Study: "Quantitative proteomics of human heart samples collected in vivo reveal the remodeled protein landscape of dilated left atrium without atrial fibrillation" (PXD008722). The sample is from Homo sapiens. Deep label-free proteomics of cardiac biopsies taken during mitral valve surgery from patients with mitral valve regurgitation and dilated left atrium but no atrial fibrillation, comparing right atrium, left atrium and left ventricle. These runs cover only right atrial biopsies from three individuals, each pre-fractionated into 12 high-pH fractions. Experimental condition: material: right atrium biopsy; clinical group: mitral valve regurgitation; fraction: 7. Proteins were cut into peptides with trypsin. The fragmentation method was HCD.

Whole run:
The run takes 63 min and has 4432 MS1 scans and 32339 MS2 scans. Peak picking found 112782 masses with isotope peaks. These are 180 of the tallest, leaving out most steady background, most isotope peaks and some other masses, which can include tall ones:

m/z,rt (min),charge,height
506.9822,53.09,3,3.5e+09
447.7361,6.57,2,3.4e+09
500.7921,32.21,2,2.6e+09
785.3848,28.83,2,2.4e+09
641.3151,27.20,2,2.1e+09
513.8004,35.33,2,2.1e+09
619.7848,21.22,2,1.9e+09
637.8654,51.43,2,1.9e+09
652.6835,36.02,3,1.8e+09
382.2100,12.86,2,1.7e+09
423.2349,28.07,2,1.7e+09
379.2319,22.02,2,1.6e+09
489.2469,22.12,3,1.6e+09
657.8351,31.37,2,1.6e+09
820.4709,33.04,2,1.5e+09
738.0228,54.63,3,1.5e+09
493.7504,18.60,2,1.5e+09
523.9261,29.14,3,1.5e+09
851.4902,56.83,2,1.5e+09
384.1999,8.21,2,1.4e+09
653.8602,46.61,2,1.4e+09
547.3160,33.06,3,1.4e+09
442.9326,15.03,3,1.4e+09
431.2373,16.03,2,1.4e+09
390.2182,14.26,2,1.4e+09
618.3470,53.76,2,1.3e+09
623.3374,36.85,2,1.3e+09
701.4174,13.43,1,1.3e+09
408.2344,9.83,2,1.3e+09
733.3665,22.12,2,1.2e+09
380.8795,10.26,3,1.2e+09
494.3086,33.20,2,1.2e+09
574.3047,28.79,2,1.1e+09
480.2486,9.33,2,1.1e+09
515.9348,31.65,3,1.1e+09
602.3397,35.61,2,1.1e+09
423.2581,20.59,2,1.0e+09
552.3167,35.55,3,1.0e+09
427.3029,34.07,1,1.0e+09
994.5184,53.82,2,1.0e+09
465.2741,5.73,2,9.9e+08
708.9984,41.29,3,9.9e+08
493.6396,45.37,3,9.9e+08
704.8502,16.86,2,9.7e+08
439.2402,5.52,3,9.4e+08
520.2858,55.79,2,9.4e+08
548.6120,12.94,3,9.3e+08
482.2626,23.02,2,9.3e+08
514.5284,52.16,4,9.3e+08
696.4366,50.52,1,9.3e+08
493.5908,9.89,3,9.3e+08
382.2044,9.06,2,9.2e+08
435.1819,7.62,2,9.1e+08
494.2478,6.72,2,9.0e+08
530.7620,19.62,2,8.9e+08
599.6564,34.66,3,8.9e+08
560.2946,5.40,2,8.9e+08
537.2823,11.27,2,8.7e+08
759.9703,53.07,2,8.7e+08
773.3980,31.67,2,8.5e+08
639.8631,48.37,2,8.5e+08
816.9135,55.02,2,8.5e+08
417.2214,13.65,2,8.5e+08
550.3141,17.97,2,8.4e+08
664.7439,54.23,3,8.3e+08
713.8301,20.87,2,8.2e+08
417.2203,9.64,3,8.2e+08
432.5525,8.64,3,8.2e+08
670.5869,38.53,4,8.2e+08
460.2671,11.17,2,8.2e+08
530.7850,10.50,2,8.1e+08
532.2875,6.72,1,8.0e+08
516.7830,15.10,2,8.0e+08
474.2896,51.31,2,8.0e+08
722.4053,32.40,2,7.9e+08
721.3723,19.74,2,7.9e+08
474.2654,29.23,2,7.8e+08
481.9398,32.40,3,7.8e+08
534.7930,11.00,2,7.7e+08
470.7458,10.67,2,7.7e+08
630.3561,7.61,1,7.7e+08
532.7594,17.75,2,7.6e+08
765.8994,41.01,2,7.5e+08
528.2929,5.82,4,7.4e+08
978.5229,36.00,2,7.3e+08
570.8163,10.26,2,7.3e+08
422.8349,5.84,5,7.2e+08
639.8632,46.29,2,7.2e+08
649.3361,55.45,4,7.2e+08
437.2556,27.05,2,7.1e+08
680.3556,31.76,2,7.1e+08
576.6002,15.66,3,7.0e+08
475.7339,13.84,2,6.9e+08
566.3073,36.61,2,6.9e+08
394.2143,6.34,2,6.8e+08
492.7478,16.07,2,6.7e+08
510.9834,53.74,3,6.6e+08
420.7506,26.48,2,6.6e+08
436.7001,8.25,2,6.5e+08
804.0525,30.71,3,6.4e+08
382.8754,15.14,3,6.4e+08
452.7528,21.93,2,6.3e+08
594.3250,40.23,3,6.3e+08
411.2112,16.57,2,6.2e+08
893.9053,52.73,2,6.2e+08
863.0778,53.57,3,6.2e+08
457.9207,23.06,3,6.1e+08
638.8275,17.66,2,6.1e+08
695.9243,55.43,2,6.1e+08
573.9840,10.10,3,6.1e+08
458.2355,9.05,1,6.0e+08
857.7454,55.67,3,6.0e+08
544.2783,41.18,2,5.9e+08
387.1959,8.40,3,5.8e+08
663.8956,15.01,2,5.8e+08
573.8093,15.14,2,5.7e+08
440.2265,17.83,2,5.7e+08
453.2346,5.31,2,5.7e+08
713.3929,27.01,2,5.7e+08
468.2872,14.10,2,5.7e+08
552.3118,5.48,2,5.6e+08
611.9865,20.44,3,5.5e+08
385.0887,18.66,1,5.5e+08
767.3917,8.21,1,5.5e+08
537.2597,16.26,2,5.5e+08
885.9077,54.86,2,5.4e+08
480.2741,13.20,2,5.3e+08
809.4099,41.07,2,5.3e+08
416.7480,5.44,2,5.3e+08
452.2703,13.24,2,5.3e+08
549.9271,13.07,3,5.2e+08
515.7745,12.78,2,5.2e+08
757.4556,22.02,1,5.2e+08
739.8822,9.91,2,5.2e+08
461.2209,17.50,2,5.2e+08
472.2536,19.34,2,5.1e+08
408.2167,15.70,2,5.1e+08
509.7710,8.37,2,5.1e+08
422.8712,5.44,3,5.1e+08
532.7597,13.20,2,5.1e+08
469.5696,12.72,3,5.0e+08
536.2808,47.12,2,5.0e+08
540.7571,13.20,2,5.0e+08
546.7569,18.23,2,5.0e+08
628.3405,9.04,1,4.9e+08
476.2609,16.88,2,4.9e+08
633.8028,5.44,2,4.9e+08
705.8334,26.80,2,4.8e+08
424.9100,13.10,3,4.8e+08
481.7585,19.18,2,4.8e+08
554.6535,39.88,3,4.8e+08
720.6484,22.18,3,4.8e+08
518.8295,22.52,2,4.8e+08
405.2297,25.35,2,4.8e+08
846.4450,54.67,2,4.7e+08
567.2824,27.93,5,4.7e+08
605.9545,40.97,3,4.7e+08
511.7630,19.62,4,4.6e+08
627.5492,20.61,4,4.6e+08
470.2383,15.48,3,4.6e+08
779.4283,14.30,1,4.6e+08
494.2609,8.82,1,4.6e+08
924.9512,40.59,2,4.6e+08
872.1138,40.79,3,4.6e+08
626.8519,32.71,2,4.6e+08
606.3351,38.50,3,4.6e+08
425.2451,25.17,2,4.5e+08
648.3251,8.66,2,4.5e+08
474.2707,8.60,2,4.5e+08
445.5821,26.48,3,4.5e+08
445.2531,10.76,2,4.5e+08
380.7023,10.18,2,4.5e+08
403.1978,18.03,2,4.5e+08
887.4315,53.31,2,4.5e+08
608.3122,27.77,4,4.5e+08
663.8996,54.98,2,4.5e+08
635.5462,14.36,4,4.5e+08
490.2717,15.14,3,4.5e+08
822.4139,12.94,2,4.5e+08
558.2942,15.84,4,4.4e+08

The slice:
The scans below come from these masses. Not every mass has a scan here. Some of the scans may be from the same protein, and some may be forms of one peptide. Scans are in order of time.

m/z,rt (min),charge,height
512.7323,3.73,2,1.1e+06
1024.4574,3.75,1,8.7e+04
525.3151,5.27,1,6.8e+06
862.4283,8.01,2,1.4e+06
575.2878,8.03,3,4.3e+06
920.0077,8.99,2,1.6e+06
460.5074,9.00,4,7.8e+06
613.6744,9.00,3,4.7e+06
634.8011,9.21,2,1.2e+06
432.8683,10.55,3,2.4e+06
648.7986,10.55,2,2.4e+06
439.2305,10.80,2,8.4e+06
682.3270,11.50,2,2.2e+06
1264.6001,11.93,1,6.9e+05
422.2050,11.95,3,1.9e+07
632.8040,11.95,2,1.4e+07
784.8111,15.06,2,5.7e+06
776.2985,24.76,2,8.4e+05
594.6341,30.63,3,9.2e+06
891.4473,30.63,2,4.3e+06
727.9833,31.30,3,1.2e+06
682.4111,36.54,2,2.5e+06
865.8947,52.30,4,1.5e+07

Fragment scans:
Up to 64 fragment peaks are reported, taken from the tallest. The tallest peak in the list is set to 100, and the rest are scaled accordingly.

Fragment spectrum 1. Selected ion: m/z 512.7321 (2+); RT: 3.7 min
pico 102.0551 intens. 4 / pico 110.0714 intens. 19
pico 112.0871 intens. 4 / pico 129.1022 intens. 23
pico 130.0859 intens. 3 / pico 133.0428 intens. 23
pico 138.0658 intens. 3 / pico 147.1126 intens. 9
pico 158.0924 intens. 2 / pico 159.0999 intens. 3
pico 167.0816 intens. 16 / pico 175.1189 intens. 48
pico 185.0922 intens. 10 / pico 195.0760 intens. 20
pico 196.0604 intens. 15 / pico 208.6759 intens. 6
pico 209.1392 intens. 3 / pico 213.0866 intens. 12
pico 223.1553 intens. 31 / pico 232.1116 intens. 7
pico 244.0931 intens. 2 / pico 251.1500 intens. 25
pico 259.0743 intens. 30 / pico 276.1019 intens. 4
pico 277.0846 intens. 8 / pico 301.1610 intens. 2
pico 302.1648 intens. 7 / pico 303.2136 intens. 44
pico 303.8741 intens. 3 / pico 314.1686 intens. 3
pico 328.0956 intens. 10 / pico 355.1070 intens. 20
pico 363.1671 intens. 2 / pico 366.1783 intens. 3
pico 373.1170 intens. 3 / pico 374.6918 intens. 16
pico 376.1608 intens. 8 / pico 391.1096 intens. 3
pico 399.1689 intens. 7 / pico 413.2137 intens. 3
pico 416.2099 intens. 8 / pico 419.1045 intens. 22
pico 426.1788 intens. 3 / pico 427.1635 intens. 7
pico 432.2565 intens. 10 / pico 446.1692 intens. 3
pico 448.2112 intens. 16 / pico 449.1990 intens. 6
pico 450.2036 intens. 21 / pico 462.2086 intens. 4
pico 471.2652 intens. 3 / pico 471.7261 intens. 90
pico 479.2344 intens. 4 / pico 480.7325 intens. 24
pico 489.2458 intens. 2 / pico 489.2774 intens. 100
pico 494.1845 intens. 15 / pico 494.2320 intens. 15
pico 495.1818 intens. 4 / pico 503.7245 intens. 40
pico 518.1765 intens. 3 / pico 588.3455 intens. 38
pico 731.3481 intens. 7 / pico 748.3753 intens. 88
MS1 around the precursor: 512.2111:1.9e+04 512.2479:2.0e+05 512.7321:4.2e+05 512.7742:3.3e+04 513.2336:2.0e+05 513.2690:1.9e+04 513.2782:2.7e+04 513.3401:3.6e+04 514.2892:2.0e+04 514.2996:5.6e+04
Match: EM[+15.9949]C[+57.0215]VGEKR (0.99)
From: Peptidyl-prolyl cis-trans isomerase FKBP9 (FKBP9, O95302) (or a close relative)
Peak identities:
489.2774: y4
748.3753: y6
175.1189: y1
303.2136: y2
503.7245: p-H2O++
588.3455: y5
259.0743: b2-H2O
480.7325: p-CH4SO++
133.0428: immonium C(cam)
419.1045: b3-H2O
448.2112: y7++
374.6918: y6++
213.0866: b2-CH4SO
432.2565: y3
416.2099: y7-CH4SO++
277.0846: b2
731.3481: y6-NH3
112.0871: immonium R-NH3
102.0551: a1
366.1783: y6-NH3++
373.1170: b3-CH4SO
518.1765: b4-H2O
446.1692: internal C[+57.0215]VGE
471.2652: y4-H2O
158.0924: y1-NH3

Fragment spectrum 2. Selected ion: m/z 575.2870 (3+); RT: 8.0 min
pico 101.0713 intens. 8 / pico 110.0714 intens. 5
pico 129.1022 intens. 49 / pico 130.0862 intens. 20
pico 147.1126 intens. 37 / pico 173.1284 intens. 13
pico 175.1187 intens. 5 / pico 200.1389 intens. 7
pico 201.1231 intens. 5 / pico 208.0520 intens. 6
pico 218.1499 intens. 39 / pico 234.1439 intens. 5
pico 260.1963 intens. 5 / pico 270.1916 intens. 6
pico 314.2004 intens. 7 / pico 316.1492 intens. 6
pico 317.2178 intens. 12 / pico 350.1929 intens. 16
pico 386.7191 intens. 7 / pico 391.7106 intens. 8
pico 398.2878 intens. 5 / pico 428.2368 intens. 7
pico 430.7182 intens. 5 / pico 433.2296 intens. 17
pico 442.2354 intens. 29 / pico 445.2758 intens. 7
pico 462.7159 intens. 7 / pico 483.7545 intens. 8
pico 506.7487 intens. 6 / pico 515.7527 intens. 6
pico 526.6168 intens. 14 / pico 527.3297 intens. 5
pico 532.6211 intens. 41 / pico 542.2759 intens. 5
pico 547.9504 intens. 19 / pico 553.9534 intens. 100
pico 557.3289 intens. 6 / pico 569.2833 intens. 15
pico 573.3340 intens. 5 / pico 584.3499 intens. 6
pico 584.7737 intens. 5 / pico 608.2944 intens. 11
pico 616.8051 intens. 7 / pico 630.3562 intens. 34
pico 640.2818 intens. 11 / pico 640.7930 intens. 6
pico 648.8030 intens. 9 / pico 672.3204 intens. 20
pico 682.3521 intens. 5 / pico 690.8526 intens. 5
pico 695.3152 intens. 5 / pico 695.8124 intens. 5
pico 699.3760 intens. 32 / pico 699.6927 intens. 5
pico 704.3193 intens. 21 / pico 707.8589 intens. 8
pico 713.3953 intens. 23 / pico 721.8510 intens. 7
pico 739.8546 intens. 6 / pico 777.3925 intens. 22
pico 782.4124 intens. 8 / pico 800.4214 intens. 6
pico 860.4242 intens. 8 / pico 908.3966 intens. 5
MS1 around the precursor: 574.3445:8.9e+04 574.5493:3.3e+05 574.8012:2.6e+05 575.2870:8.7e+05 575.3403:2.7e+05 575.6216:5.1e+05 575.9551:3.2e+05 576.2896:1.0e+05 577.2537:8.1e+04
Match: RLKEGDTM[+15.9949]M[+15.9949]GQQVAK (0.99)
From: Prostaglandin reductase 1 (PTGR1, Q14914)
Peak identities:
553.9534: p-CH4SO+++
129.1022: y1-H2O
218.1499: y2
147.1126: y1
630.3562: y6
699.3760: b6
713.3953: y7-CH4SO
777.3925: y7
704.3193: b12++
130.0862: y1-NH3
350.1929: b6++
569.2833: p-H2O+++
317.2178: y3
101.0713: immonium Q
860.4242: y8-CH4SO
782.4124: b7-H2O
391.7106: b7-H2O++
200.1389: y2-H2O
462.7159: y8++
445.2758: y4
800.4214: b7
270.1916: b2
584.3499: b5
201.1231: y2-NH3
695.8124: b12-NH3++
430.7182: y8-CH4SO++
398.2878: b3
695.3152: b12-H2O++
682.3521: b6-NH3
573.3340: y5
527.3297: b4

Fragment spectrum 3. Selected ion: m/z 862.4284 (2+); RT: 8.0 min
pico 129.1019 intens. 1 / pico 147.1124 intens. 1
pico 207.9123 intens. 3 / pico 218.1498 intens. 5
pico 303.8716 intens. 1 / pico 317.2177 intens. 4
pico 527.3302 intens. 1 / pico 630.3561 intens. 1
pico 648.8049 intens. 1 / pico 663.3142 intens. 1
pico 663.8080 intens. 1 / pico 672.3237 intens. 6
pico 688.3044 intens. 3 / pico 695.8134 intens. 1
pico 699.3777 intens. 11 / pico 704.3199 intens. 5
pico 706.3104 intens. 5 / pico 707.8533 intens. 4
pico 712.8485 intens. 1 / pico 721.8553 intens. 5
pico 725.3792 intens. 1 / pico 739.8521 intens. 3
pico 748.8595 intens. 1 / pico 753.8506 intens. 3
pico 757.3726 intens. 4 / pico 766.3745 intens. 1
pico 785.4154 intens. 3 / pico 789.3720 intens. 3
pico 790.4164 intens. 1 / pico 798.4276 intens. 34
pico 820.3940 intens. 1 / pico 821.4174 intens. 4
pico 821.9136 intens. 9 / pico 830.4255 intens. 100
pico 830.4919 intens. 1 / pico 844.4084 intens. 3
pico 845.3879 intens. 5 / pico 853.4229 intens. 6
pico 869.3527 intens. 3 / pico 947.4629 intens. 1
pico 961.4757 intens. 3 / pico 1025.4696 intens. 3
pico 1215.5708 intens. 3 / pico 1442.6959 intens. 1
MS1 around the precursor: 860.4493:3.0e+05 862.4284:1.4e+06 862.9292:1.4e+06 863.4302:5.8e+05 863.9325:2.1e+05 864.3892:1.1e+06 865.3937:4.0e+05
Same neutral mass as scan 2, at another charge and at about the same time. Shared peaks include that scan's b4, b6, b12++, y1, y2, y3 and y6.
Match: RLKEGDTM[+15.9949]M[+15.9949]GQQVAK (0.99)
From: Prostaglandin reductase 1 (PTGR1, Q14914)
Peak identities:
830.4255: p-CH4SO++
699.3777: b6
853.4229: p-H2O++
704.3199: b12++
218.1498: y2
317.2177: y3
753.8506: b13++
1025.4696: y9
1215.5708: b11-CH4SO
961.4757: y9-CH4SO
789.3720: b14++
630.3561: y6
527.3302: b4
695.8134: b12-NH3++
129.1019: y1-H2O
147.1124: y1
947.4629: b8
1442.6959: b13-CH4SO

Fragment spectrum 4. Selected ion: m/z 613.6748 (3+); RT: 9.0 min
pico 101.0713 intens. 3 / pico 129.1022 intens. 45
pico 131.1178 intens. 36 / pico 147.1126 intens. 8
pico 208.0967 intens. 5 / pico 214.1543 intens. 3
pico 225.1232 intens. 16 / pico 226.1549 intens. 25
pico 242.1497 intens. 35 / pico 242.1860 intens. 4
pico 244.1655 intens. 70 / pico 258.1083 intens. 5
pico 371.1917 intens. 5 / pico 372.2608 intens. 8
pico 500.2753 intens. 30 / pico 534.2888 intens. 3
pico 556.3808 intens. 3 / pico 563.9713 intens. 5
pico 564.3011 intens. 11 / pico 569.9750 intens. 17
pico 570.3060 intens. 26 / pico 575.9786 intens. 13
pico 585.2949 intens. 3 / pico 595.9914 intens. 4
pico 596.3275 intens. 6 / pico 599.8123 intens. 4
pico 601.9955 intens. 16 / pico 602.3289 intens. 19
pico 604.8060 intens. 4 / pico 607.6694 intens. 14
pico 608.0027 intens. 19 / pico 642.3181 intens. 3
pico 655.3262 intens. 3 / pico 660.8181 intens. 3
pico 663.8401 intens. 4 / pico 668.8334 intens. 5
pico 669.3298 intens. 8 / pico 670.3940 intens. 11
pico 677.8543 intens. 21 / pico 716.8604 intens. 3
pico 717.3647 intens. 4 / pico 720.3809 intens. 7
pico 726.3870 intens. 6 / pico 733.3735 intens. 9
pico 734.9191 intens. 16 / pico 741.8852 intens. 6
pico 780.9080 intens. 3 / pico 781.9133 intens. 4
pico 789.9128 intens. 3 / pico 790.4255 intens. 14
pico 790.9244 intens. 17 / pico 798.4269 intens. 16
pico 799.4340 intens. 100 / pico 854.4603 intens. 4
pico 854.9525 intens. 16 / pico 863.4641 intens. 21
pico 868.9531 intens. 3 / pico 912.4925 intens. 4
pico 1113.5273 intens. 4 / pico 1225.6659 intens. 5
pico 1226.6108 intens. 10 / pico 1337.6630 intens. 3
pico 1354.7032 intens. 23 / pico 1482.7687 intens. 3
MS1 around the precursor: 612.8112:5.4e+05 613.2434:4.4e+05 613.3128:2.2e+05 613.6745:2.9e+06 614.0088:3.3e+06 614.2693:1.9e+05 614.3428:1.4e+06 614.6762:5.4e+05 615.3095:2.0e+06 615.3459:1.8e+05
Match: LQEEQRKQENALKPK (0.99)
From: Large ribosomal subunit protein mL52 (MRPL52, Q86TS9)
Peak identities:
799.4340: y13++
244.1655: y2
129.1022: y1-H2O
242.1497: b2
226.1549: y2-H2O
863.4641: y14++
608.0027: p-NH3+++
790.9244: y13-NH3++
734.9191: y12++
798.4269: b13++
854.9525: y14-NH3++
225.1232: b2-NH3
790.4255: y13-H2O++
607.6694: p-H2O+++
575.9786: y14+++
670.3940: y11++
147.1126: y1
372.2608: y3
669.3298: b11-NH3++
668.8334: b11-H2O++
258.1083: internal QE
371.1917: b3
854.4603: y14-H2O++
242.1860: internal LK
912.4925: b7
101.0713: immonium Q
585.2949: b9++
214.1543: a2
789.9128: b13-NH3++
556.3808: y5
642.3181: b10++

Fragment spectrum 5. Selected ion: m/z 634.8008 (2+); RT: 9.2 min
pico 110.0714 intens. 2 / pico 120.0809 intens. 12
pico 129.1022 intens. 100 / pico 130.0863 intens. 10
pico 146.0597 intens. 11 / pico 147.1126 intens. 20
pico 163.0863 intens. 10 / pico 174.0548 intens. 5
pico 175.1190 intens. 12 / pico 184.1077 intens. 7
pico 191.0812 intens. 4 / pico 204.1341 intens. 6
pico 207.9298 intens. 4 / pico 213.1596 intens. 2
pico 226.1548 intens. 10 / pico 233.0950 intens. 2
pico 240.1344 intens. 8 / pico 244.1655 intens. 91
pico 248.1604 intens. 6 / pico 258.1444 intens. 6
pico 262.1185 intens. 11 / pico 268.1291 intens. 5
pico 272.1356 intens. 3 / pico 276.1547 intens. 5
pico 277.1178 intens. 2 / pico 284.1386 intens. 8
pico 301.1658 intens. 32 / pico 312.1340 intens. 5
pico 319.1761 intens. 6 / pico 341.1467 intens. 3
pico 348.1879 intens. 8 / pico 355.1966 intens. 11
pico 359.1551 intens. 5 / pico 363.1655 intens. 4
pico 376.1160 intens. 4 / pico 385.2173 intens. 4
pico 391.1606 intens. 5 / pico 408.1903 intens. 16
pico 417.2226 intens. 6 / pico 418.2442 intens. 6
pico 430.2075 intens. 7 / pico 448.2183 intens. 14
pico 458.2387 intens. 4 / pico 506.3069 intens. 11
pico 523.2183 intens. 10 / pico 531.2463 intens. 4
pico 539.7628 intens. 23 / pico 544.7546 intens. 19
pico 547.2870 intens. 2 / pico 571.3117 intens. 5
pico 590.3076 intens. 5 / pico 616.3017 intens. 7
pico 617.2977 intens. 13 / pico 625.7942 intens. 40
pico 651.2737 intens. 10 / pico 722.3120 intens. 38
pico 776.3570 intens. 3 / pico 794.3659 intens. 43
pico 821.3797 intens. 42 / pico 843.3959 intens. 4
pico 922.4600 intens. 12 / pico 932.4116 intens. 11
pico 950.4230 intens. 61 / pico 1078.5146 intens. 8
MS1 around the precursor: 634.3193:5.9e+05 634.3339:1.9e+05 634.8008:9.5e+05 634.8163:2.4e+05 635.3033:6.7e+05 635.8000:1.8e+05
Match: W[+3.9949]KEVAQDC[+57.0215]TK (0.90)
From: Mitochondrial import receptor subunit TOM70 (TOMM70, O94826)
Peak identities:
129.1022: y1-H2O
950.4230: y8
821.3797: y7
625.7942: p-H2O++
722.3120: y6
301.1658: b2-H2O
539.7628: y9++
147.1126: y1
408.1903: y3
448.2183: b3
932.4116: y8-H2O
163.0863: a1
651.2737: y5
130.0863: y1-NH3
523.2183: y4
1078.5146: y9
240.1344: internal KE-H2O
430.2075: b3-H2O
258.1444: internal KE
248.1604: y2
319.1761: b2
391.1606: y3-NH3
531.2463: y9-NH3++
843.3959: b7-H2O
547.2870: b4

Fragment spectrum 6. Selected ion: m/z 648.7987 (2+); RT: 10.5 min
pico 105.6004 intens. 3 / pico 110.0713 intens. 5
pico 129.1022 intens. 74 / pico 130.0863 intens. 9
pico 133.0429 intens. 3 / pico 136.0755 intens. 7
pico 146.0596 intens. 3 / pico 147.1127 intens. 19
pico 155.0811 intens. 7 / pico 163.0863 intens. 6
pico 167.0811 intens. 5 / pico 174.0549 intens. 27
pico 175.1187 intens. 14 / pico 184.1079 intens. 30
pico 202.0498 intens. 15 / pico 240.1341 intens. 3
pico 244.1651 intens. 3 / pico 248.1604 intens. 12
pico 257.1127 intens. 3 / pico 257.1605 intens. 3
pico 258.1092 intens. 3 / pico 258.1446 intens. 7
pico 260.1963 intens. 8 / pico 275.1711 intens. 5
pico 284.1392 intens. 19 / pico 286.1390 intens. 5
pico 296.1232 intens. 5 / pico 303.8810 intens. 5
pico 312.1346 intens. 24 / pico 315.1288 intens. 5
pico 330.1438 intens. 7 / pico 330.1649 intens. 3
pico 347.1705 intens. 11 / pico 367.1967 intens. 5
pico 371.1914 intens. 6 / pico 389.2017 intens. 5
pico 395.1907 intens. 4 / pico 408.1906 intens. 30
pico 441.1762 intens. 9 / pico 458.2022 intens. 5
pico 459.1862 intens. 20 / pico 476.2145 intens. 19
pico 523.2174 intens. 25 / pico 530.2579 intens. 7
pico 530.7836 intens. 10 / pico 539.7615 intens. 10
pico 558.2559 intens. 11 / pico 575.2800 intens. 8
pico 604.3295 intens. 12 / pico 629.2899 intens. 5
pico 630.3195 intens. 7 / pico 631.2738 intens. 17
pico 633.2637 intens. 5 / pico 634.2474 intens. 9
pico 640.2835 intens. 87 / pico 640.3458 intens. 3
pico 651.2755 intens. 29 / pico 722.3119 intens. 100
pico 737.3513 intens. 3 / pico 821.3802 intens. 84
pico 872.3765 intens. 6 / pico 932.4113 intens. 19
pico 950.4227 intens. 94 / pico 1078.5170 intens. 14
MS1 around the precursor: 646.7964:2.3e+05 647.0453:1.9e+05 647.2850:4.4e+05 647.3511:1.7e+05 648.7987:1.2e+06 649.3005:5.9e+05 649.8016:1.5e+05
Against scan 5, the neutral mass is about 28.00 Da heavier. Shared peaks include that scan's y3, y4, y5, y6, y7, y8, y9 and y9++. Moved by the same mass: that scan's b2 to 347.1705, b3 to 476.2145, b4 to 575.2800.
Match: W[+31.9898]KEVAQDC[+57.0215]TK (0.90)
From: Mitochondrial import receptor subunit TOM70 (TOMM70, O94826)
Peak identities:
722.3119: y6
950.4227: y8
640.2835: p-NH3++
821.3802: y7
129.1022: y1-H2O
408.1906: y3
651.2755: y5
523.2174: y4
459.1862: b3-NH3
476.2145: b3
932.4113: y8-H2O
147.1127: y1
1078.5170: y9
248.1604: y2
347.1705: b2
558.2559: b4-NH3
539.7615: y9++
130.0863: y1-NH3
634.2474: y5-NH3
575.2800: b4
330.1438: b2-NH3
258.1446: internal KE
872.3765: b7-NH3
315.1288: internal AQD
633.2637: y5-H2O
458.2022: b3-H2O
629.2899: b5-NH3
240.1341: internal KE-H2O
133.0429: immonium C(cam)

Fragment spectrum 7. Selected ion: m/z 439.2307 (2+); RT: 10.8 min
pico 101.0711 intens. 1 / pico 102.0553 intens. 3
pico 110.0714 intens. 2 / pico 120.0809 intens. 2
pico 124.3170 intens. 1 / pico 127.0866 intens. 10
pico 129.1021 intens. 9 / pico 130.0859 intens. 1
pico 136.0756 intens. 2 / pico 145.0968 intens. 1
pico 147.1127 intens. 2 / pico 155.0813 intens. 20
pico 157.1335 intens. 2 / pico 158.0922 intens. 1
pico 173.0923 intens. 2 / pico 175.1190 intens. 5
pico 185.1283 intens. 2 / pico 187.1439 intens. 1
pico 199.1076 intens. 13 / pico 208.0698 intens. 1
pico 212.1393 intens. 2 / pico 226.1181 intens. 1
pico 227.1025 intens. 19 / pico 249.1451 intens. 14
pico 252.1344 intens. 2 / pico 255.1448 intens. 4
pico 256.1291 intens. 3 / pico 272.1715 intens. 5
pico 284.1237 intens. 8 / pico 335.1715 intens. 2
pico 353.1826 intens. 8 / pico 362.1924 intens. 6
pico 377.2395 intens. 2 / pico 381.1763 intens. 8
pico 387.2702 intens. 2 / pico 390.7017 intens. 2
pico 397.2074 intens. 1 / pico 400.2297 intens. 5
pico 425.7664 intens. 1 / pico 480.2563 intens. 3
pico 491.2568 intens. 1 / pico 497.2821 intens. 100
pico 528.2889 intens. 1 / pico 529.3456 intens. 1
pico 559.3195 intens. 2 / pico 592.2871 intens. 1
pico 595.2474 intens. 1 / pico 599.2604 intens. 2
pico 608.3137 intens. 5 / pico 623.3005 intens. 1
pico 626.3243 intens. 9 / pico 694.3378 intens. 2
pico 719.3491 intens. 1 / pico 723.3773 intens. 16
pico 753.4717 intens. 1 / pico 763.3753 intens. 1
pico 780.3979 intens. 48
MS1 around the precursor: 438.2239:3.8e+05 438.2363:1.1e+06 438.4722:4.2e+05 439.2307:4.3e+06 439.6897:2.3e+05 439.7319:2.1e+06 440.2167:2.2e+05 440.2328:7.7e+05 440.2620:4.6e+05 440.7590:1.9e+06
Match: none found

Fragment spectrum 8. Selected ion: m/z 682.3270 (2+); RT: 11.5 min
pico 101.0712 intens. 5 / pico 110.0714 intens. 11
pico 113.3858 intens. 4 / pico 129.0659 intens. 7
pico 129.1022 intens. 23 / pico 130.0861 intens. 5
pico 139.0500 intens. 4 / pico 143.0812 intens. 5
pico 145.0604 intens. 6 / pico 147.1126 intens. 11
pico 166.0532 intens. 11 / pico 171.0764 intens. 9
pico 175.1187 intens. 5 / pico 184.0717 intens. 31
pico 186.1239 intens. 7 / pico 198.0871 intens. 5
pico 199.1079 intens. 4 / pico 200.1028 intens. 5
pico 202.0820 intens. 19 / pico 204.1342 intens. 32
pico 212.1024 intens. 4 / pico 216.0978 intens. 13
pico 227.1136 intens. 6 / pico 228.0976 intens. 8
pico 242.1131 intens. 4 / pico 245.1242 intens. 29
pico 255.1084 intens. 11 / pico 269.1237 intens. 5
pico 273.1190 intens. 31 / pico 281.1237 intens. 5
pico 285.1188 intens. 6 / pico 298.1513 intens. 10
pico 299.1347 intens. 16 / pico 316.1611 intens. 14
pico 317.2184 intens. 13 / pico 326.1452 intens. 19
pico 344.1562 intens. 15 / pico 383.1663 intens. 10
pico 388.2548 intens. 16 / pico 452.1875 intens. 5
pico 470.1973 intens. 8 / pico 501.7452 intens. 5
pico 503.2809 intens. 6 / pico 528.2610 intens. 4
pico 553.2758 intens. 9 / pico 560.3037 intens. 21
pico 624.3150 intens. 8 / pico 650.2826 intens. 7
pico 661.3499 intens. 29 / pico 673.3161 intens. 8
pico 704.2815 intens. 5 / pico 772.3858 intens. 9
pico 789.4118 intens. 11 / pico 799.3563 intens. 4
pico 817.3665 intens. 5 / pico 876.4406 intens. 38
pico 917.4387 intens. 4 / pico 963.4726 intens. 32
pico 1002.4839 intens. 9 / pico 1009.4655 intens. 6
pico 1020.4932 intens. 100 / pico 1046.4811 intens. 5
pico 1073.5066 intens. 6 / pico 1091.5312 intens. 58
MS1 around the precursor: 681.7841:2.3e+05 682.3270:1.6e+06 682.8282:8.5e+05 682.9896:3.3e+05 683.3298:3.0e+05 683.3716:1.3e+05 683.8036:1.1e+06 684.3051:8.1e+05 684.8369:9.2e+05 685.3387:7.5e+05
Match: GSGAAGSSQTGDALGK (0.99)
From: Transcription factor 4 (TCF4, P15884)
Peak identities:
1020.4932: y11
1091.5312: y12
876.4406: y9
204.1342: y2
963.4726: y10
184.0717: b3-H2O
273.1190: b4
245.1242: a4
661.3499: y7
129.1022: y1-H2O
560.3037: y6
202.0820: b3
326.1452: b5-H2O
388.2548: y4
344.1562: b5
316.1611: a5
216.0978: internal SQ
317.2184: y3
789.4118: y8
147.1126: y1
255.1084: b4-H2O
383.1663: b6-H2O
1002.4839: y11-H2O
772.3858: y8-NH3
470.1973: b7-H2O
673.3161: p-H2O++
186.1239: y2-H2O
129.0659: internal GA
145.0604: b2
503.2809: y5
501.7452: y11-H2O++
130.0861: y1-NH3
143.0812: internal AA
198.0871: internal SQ-H2O
101.0712: immonium Q
200.1028: internal GAA

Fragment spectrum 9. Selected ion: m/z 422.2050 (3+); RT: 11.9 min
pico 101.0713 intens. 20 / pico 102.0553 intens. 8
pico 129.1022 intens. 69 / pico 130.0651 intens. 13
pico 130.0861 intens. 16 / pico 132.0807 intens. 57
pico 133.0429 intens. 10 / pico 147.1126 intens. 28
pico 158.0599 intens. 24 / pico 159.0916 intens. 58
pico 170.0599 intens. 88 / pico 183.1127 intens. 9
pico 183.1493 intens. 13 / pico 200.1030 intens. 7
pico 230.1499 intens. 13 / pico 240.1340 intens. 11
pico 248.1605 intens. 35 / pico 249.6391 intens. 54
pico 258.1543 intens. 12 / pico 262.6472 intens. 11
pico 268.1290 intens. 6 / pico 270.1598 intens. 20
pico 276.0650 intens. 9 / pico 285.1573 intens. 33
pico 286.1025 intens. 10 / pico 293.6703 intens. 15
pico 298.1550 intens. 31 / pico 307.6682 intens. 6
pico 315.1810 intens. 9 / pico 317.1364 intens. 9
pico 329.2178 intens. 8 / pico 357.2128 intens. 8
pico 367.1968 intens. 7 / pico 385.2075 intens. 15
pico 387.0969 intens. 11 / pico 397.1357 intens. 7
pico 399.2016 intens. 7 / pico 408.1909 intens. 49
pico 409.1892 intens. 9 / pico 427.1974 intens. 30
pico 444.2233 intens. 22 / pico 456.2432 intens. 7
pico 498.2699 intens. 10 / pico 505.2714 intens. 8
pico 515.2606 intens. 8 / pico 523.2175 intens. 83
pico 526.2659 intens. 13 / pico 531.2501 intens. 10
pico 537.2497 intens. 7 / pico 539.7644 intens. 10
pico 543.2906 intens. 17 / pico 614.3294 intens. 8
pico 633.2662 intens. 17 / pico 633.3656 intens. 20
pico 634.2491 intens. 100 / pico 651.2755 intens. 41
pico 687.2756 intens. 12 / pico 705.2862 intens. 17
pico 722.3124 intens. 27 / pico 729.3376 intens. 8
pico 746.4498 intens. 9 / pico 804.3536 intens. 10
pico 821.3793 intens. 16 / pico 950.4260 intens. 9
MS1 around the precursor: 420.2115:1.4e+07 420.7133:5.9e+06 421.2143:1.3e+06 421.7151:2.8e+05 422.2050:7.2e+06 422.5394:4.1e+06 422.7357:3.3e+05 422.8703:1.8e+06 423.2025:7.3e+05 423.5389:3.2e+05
Against scan 5, the neutral mass is about 3.99 Da lighter. Recurring here: that scan's y2, y3, y4, y5, y6, y7, y8 and y9++. Shifted by that mass: that scan's b2 to 315.1810, b3 to 444.2233, b4 to 543.2906.
Match: WKEVAQDC[+57.0215]TK (0.99)
From: Mitochondrial import receptor subunit TOM70 (TOMM70, O94826)
Peak identities:
634.2491: y5-NH3
523.2175: y4
129.1022: y1-H2O
159.0916: immonium W
408.1909: y3
651.2755: y5
248.1605: y2
298.1550: b2-NH3
427.1974: b3-NH3
147.1126: y1
722.3124: y6
444.2233: b3
101.0713: immonium Q
633.2662: y5-H2O
543.2906: b4
705.2862: y6-NH3
821.3793: y7
130.0861: y1-NH3
230.1499: y2-H2O
526.2659: b4-NH3
539.7644: y9++
531.2501: y9-NH3++
804.3536: y7-NH3
133.0429: immonium C(cam)
950.4260: y8
317.1364: y5-H2O++
315.1810: b2
276.0650: internal DC[+57.0215]
357.2128: internal KEV
102.0553: immonium E
614.3294: b5
200.1030: internal AQ
307.6682: b5++

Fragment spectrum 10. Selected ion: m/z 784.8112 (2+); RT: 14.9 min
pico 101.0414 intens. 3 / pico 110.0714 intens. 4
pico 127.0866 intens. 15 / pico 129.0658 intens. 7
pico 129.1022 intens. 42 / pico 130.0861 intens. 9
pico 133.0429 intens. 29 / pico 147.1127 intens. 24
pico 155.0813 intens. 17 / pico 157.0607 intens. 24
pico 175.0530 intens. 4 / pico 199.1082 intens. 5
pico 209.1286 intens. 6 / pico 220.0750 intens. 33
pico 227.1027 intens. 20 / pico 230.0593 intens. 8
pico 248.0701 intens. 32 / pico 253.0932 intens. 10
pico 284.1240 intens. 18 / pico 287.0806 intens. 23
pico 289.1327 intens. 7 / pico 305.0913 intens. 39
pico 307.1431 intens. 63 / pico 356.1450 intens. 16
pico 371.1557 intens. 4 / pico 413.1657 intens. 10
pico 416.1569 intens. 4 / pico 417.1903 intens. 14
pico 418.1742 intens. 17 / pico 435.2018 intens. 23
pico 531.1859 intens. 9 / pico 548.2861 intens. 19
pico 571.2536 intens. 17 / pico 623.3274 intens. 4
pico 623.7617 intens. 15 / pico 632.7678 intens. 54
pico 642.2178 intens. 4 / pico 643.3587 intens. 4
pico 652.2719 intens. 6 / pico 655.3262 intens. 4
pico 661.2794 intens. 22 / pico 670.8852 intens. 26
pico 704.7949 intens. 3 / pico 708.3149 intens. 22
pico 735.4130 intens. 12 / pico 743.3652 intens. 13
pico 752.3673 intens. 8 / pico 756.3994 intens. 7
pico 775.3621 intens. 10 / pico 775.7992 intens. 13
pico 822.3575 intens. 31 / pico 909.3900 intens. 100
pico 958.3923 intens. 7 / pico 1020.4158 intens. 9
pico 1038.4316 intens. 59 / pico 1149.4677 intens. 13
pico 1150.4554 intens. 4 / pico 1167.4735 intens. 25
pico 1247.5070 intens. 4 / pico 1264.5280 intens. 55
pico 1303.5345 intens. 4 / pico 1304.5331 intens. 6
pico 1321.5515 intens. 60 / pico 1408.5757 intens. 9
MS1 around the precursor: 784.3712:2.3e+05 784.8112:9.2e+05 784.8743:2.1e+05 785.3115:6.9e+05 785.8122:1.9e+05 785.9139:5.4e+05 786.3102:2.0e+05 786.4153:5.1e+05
Match: C[+57.0215]SGPEESNC[+57.0215]LQC[+57.0215]K (0.99)
From: Protein disulfide isomerase CRELD1 (CRELD1, Q96HD1)
Peak identities:
909.3900: y7
307.1431: y2
1321.5515: y11
1038.4316: y8
1264.5280: y10
632.7678: y10++
129.1022: y1-H2O
305.0913: b3
220.0750: a2
248.0701: b2
822.3575: y6
133.0429: a1
1167.4735: y9
147.1127: y1
435.2018: y3
287.0806: b3-H2O
661.2794: y11++
708.3149: y5
227.1027: internal PE
548.2861: y4
284.1240: internal GPE
418.1742: y3-NH3
155.0813: internal GP
356.1450: internal PEE
623.7617: y10-H2O++
127.0866: internal GP-CO
417.1903: y3-H2O
1149.4677: y9-H2O
775.7992: p-H2O++
413.1657: internal GPEE
1408.5757: y12
1020.4158: y8-H2O
130.0861: y1-NH3
531.1859: b5
230.0593: b2-H2O
289.1327: y2-H2O
652.2719: y11-H2O++
1304.5331: y11-NH3
199.1082: internal PE-CO
1150.4554: y9-NH3
642.2178: b6-H2O
371.1557: internal SGPE
1247.5070: y10-NH3
1303.5345: y11-H2O
704.7949: y12++

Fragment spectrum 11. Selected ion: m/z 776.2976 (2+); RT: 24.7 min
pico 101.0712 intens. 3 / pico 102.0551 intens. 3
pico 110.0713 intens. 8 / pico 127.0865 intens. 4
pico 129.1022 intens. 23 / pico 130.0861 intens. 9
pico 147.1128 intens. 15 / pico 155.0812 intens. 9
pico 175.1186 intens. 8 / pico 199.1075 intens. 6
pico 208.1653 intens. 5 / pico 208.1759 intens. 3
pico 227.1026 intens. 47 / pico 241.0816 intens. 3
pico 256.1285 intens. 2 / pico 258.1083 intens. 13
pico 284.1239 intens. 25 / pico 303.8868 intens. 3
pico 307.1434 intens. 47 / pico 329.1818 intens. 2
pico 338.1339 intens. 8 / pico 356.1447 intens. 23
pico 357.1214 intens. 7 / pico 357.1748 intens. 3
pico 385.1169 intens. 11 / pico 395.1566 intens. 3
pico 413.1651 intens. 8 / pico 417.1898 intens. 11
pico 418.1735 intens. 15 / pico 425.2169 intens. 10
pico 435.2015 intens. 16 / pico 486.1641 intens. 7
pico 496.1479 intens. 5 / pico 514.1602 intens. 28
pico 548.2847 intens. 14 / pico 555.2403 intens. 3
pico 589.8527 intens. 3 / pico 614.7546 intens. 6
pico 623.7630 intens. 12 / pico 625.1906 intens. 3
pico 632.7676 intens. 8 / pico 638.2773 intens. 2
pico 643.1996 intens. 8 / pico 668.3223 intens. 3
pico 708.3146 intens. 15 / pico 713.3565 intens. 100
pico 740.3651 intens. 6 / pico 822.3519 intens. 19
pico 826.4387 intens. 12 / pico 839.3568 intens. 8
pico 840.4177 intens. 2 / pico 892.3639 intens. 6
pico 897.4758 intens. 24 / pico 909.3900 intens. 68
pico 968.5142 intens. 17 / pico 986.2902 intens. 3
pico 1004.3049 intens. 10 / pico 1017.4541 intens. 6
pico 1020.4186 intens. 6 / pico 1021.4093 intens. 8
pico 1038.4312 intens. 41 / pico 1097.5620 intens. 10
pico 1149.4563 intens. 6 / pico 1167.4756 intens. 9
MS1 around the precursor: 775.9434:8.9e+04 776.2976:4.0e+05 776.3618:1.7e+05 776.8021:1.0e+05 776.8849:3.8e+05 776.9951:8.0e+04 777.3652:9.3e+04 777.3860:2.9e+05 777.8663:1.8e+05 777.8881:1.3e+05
Compared with scan 10, this peptide measures about 17.03 Da lighter. Recurring here: that scan's y3, y4, y5, y6, y7, y8, y9 and y10++. Moved by the same mass: that scan's b5 to 514.1602.
Match: C[+39.9949]SGPEESNC[+57.0215]LQC[+57.0215]K (0.70)
From: Protein disulfide isomerase CRELD1 (CRELD1, Q96HD1), if the peptide is right
Peak identities:
909.3900: y7
227.1026: internal PE
307.1434: y2
1038.4312: y8
514.1602: b5
284.1239: internal GPE
356.1447: internal PEE
129.1022: y1-H2O
822.3519: y6
435.2015: y3
418.1735: y3-NH3
147.1128: y1
708.3146: y5
548.2847: y4
623.7630: y10-H2O++
385.1169: b4
417.1898: y3-H2O
1004.3049: b9
130.0861: y1-NH3
1167.4756: y9
155.0812: internal GP
643.1996: b6
632.7676: y10++
413.1651: internal GPEE
338.1339: internal PEE-H2O
1021.4093: y8-NH3
486.1641: a5
357.1214: a4
1149.4563: y9-H2O
199.1075: internal PE-CO
1020.4186: y8-H2O
892.3639: y7-NH3
496.1479: b5-H2O
127.0865: internal GP-CO
625.1906: b6-H2O
101.0712: immonium Q
102.0551: immonium E
986.2902: b9-H2O

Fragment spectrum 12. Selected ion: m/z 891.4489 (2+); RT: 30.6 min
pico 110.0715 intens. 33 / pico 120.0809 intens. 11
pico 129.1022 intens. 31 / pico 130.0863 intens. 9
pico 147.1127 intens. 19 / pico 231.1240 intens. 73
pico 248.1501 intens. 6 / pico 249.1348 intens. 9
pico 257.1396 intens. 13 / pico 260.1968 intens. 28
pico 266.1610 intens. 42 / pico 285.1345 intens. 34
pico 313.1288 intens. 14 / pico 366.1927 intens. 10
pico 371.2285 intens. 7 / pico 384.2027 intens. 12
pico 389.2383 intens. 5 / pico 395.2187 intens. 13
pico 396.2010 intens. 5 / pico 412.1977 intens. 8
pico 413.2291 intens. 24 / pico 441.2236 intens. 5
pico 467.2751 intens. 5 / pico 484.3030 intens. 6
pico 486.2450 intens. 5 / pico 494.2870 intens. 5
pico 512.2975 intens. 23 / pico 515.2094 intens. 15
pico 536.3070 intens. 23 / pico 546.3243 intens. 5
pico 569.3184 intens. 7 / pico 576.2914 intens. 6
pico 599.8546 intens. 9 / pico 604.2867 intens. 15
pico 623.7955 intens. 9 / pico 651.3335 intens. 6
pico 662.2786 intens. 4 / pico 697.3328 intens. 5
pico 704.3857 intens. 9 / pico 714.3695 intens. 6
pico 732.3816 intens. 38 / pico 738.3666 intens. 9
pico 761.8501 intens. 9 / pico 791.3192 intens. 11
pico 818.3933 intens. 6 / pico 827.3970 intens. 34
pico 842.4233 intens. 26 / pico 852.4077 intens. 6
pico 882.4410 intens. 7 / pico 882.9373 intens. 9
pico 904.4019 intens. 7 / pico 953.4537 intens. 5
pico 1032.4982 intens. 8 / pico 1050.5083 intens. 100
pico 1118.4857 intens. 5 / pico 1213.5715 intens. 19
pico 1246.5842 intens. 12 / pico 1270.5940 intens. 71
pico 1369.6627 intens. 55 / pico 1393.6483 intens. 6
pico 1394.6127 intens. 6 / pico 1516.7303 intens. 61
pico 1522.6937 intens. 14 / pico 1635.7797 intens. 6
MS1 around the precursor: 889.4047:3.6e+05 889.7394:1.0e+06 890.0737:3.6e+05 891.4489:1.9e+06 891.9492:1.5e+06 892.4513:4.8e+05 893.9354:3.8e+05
Match: KHFVGYPTNSDFELK (0.99)
From: Prostaglandin reductase 1 (PTGR1, Q14914)
Peak identities:
1050.5083: y9
1270.5940: y11
1516.7303: y13
1369.6627: y12
266.1610: b2
732.3816: b6
827.3970: y14++
285.1345: internal HF
110.0715: immonium H
129.1022: y1-H2O
260.1968: y2
413.2291: b3
536.3070: y4
512.2975: b4
1213.5715: y10
147.1127: y1
515.2094: internal PTNSD
1522.6937: b13
395.2187: b3-H2O
257.1396: internal HF-CO
1246.5842: b11
384.2027: internal HFV
120.0809: immonium F
130.0863: y1-NH3
623.7955: b11++
738.3666: y6
882.9373: p-NH3++
704.3857: a6
761.8501: b13++
249.1348: b2-NH3
1032.4982: y9-H2O
882.4410: p-H2O++
371.2285: y3-H2O
569.3184: b5
1635.7797: b14
248.1501: b2-H2O
714.3695: b6-H2O
818.3933: b14++
852.4077: y7
1393.6483: b12
651.3335: y5
484.3030: a4
697.3328: b12++
953.4537: y8
389.2383: y3
396.2010: b3-NH3
494.2870: b4-H2O
441.2236: internal HFVG
662.2786: internal PTNSDF

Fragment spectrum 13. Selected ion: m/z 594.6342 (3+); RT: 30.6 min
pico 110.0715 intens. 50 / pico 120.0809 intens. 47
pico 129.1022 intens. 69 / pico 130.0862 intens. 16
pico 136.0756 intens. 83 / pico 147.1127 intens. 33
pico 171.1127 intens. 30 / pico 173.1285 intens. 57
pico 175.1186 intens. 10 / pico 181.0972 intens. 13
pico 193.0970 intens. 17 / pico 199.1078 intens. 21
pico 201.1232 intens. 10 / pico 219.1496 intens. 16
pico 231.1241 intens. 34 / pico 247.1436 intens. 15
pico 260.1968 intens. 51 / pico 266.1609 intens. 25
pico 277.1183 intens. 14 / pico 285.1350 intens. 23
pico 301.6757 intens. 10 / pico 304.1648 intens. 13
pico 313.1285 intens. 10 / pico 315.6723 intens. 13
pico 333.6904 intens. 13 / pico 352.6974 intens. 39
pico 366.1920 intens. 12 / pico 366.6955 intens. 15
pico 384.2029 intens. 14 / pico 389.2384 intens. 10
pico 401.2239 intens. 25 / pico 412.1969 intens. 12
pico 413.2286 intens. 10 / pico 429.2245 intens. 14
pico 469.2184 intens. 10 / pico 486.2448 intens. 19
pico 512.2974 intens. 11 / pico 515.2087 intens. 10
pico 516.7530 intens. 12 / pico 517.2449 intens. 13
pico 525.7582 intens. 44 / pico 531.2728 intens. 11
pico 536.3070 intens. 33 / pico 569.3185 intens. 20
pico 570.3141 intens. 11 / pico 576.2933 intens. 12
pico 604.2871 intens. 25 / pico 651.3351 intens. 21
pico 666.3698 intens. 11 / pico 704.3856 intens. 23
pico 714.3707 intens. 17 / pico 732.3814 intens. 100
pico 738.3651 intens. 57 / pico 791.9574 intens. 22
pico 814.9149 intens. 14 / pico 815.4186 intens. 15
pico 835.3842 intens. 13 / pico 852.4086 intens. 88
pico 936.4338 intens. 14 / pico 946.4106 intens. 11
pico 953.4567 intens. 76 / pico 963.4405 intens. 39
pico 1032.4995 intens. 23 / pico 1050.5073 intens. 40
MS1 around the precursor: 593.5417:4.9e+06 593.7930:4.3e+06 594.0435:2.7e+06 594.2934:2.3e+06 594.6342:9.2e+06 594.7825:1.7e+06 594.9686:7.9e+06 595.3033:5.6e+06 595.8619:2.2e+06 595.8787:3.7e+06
The same neutral mass as scan 12, at another charge and at about the same time. The peaks in common include scan 12's y2, y3, y4, y5, y6, y7, y8 and y9.
Match: KHFVGYPTNSDFELK (0.99)
From: Prostaglandin reductase 1 (PTGR1, Q14914)
Peak identities:
732.3814: b6
852.4086: y7
136.0756: immonium Y
953.4567: y8
129.1022: y1-H2O
738.3651: y6
260.1968: y2
110.0715: immonium H
120.0809: immonium F
525.7582: y9++
1050.5073: y9
536.3070: y4
147.1127: y1
171.1127: internal PT-CO
266.1609: b2
285.1350: internal HF
704.3856: a6
1032.4995: y9-H2O
651.3351: y5
199.1078: internal PT
569.3185: b5
714.3707: b6-H2O
130.0862: y1-NH3
219.1496: internal FV-CO
247.1436: internal FV
366.6955: b6++
384.2029: internal HFV
936.4338: y8-NH3
277.1183: internal FE
181.0972: internal PT-H2O
304.1648: internal FVG
517.2449: y9-NH3++
835.3842: y7-NH3
516.7530: y9-H2O++
512.2974: b4
515.2087: internal PTNSD
389.2384: y3
413.2286: b3

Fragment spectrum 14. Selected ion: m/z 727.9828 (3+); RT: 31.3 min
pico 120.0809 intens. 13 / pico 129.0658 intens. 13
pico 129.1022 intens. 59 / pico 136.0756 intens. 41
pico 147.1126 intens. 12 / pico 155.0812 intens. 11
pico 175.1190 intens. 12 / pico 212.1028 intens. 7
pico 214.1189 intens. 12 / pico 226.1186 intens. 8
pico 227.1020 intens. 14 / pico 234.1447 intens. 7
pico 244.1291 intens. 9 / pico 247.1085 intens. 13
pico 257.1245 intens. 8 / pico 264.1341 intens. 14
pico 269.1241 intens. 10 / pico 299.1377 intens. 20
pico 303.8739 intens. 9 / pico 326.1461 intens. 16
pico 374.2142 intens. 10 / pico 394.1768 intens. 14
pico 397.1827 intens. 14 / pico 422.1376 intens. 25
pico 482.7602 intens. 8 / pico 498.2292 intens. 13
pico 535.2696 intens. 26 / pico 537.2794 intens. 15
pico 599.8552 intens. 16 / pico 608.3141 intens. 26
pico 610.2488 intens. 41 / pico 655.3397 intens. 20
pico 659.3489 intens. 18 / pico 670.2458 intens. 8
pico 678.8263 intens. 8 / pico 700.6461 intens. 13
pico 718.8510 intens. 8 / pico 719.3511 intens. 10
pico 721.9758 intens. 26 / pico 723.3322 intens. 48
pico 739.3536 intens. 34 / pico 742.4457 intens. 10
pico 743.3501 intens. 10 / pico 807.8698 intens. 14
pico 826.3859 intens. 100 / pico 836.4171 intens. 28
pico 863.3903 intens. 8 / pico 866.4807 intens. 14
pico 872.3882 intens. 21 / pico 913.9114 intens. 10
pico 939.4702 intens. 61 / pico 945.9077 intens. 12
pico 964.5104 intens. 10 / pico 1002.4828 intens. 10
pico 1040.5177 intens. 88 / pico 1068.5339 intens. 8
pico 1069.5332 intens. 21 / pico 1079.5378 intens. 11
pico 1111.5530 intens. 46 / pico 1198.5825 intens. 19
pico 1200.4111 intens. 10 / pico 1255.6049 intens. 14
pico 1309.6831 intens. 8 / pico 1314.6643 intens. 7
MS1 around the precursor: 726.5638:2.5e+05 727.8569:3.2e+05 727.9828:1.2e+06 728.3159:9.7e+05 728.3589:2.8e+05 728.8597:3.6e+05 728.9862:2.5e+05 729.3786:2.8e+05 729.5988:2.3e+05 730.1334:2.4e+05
Match: QYM[+15.9949]EEENYDKIISEC[+57.0215]SK (0.99)
From: Mitochondrial import receptor subunit TOM70 (TOMM70, O94826)
Peak identities:
129.1022: y1-H2O
723.3322: y6
610.2488: y5
136.0756: immonium Y
836.4171: y7
721.9758: p-H2O+++
422.1376: b3-NH3
872.3882: y14++
264.1341: a2
394.1768: y3
807.8698: y13++
147.1126: y1
945.9077: y15++
1079.5378: y9
913.9114: y15-CH4SO++
1200.4111: b9-H2O
743.3501: y12++
964.5104: y8
863.3903: y14-H2O++
678.8263: y11++
482.7602: y8++
234.1447: y2
Apparently also in the isolation window: AGAGSATLSMAYAGAR/2 at m/z 727.86, with b2 129.0658, y1 175.1190, b4 257.1245, y4 374.2142, y5 537.2794, y6 608.3141, y7 739.3536, y8 826.3859, y9 939.4702, y10 1040.5177, y11 1111.5530, y12 1198.5825, y13 1255.6049

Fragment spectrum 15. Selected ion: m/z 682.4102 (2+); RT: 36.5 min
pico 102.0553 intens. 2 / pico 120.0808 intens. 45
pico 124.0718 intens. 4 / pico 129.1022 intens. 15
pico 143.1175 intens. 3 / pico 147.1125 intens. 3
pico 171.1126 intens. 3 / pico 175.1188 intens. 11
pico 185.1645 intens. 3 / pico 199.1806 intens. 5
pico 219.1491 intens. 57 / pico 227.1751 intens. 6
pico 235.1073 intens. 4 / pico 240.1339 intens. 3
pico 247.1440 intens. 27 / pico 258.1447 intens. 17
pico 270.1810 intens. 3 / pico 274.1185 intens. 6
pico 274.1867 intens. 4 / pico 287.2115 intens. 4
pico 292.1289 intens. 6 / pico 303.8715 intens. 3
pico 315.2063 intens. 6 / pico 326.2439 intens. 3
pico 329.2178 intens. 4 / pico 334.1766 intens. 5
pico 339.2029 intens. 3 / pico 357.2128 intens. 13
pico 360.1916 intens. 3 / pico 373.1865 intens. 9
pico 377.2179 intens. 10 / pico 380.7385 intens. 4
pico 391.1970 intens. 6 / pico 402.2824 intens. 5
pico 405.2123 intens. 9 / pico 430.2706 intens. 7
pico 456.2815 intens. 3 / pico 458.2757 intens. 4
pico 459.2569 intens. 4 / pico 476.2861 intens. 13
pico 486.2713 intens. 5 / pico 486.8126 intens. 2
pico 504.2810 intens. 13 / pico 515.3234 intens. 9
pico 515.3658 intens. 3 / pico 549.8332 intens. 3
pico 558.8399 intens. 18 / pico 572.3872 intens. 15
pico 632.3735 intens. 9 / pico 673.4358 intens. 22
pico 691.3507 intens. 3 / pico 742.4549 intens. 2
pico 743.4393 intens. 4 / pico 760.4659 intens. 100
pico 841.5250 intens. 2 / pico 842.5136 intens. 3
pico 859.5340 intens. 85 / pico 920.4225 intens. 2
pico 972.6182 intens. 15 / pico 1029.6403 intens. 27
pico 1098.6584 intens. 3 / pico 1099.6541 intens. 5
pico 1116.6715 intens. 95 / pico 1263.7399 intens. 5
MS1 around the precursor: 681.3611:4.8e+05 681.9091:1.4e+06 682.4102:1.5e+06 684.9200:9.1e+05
Match: unknown

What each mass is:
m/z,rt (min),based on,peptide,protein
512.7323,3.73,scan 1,EM[+15.9949]C[+57.0215]VGEKR,FKBP9 (or a close relative)
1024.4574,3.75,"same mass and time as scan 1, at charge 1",EM[+15.9949]C[+57.0215]VGEKR,FKBP9 (or a close relative)
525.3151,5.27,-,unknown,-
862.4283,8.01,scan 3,RLKEGDTM[+15.9949]M[+15.9949]GQQVAK,PTGR1
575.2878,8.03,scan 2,RLKEGDTM[+15.9949]M[+15.9949]GQQVAK,PTGR1
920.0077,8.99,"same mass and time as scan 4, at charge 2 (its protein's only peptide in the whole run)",LQEEQRKQENALKPK,MRPL52 (rests on one peptide)
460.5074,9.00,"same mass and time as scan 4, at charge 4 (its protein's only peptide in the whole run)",LQEEQRKQENALKPK,MRPL52 (rests on one peptide)
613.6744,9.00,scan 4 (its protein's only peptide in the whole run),LQEEQRKQENALKPK,MRPL52 (rests on one peptide)
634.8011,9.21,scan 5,W[+3.9949]KEVAQDC[+57.0215]TK,TOMM70
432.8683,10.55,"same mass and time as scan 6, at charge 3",W[+31.9898]KEVAQDC[+57.0215]TK,TOMM70
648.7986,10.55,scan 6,W[+31.9898]KEVAQDC[+57.0215]TK,TOMM70
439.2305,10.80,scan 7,unknown,-
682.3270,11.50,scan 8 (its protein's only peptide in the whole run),GSGAAGSSQTGDALGK,TCF4 (rests on one peptide)
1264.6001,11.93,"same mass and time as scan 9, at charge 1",WKEVAQDC[+57.0215]TK,TOMM70
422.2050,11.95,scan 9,WKEVAQDC[+57.0215]TK,TOMM70
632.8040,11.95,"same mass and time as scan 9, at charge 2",WKEVAQDC[+57.0215]TK,TOMM70
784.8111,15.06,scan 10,C[+57.0215]SGPEESNC[+57.0215]LQC[+57.0215]K,CRELD1
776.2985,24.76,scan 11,C[+39.9949]SGPEESNC[+57.0215]LQC[+57.0215]K (uncertain),"CRELD1, if the peptide is right"
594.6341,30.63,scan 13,KHFVGYPTNSDFELK,PTGR1
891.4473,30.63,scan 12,KHFVGYPTNSDFELK,PTGR1
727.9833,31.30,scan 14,QYM[+15.9949]EEENYDKIISEC[+57.0215]SK,TOMM70
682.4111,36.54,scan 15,unknown,-
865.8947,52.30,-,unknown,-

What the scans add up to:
- Scans 2, 3, 12 and 13: 2 peptides of Prostaglandin reductase 1 (PTGR1, Q14914). These scans cover residues 11-25 and 56-70 of its 329 residues.
- Scans 5, 6, 9 and 14: 2 peptides of Mitochondrial import receptor subunit TOM70 (TOMM70, O94826). These scans cover residues 169-178 and 303-319 of its 608 residues.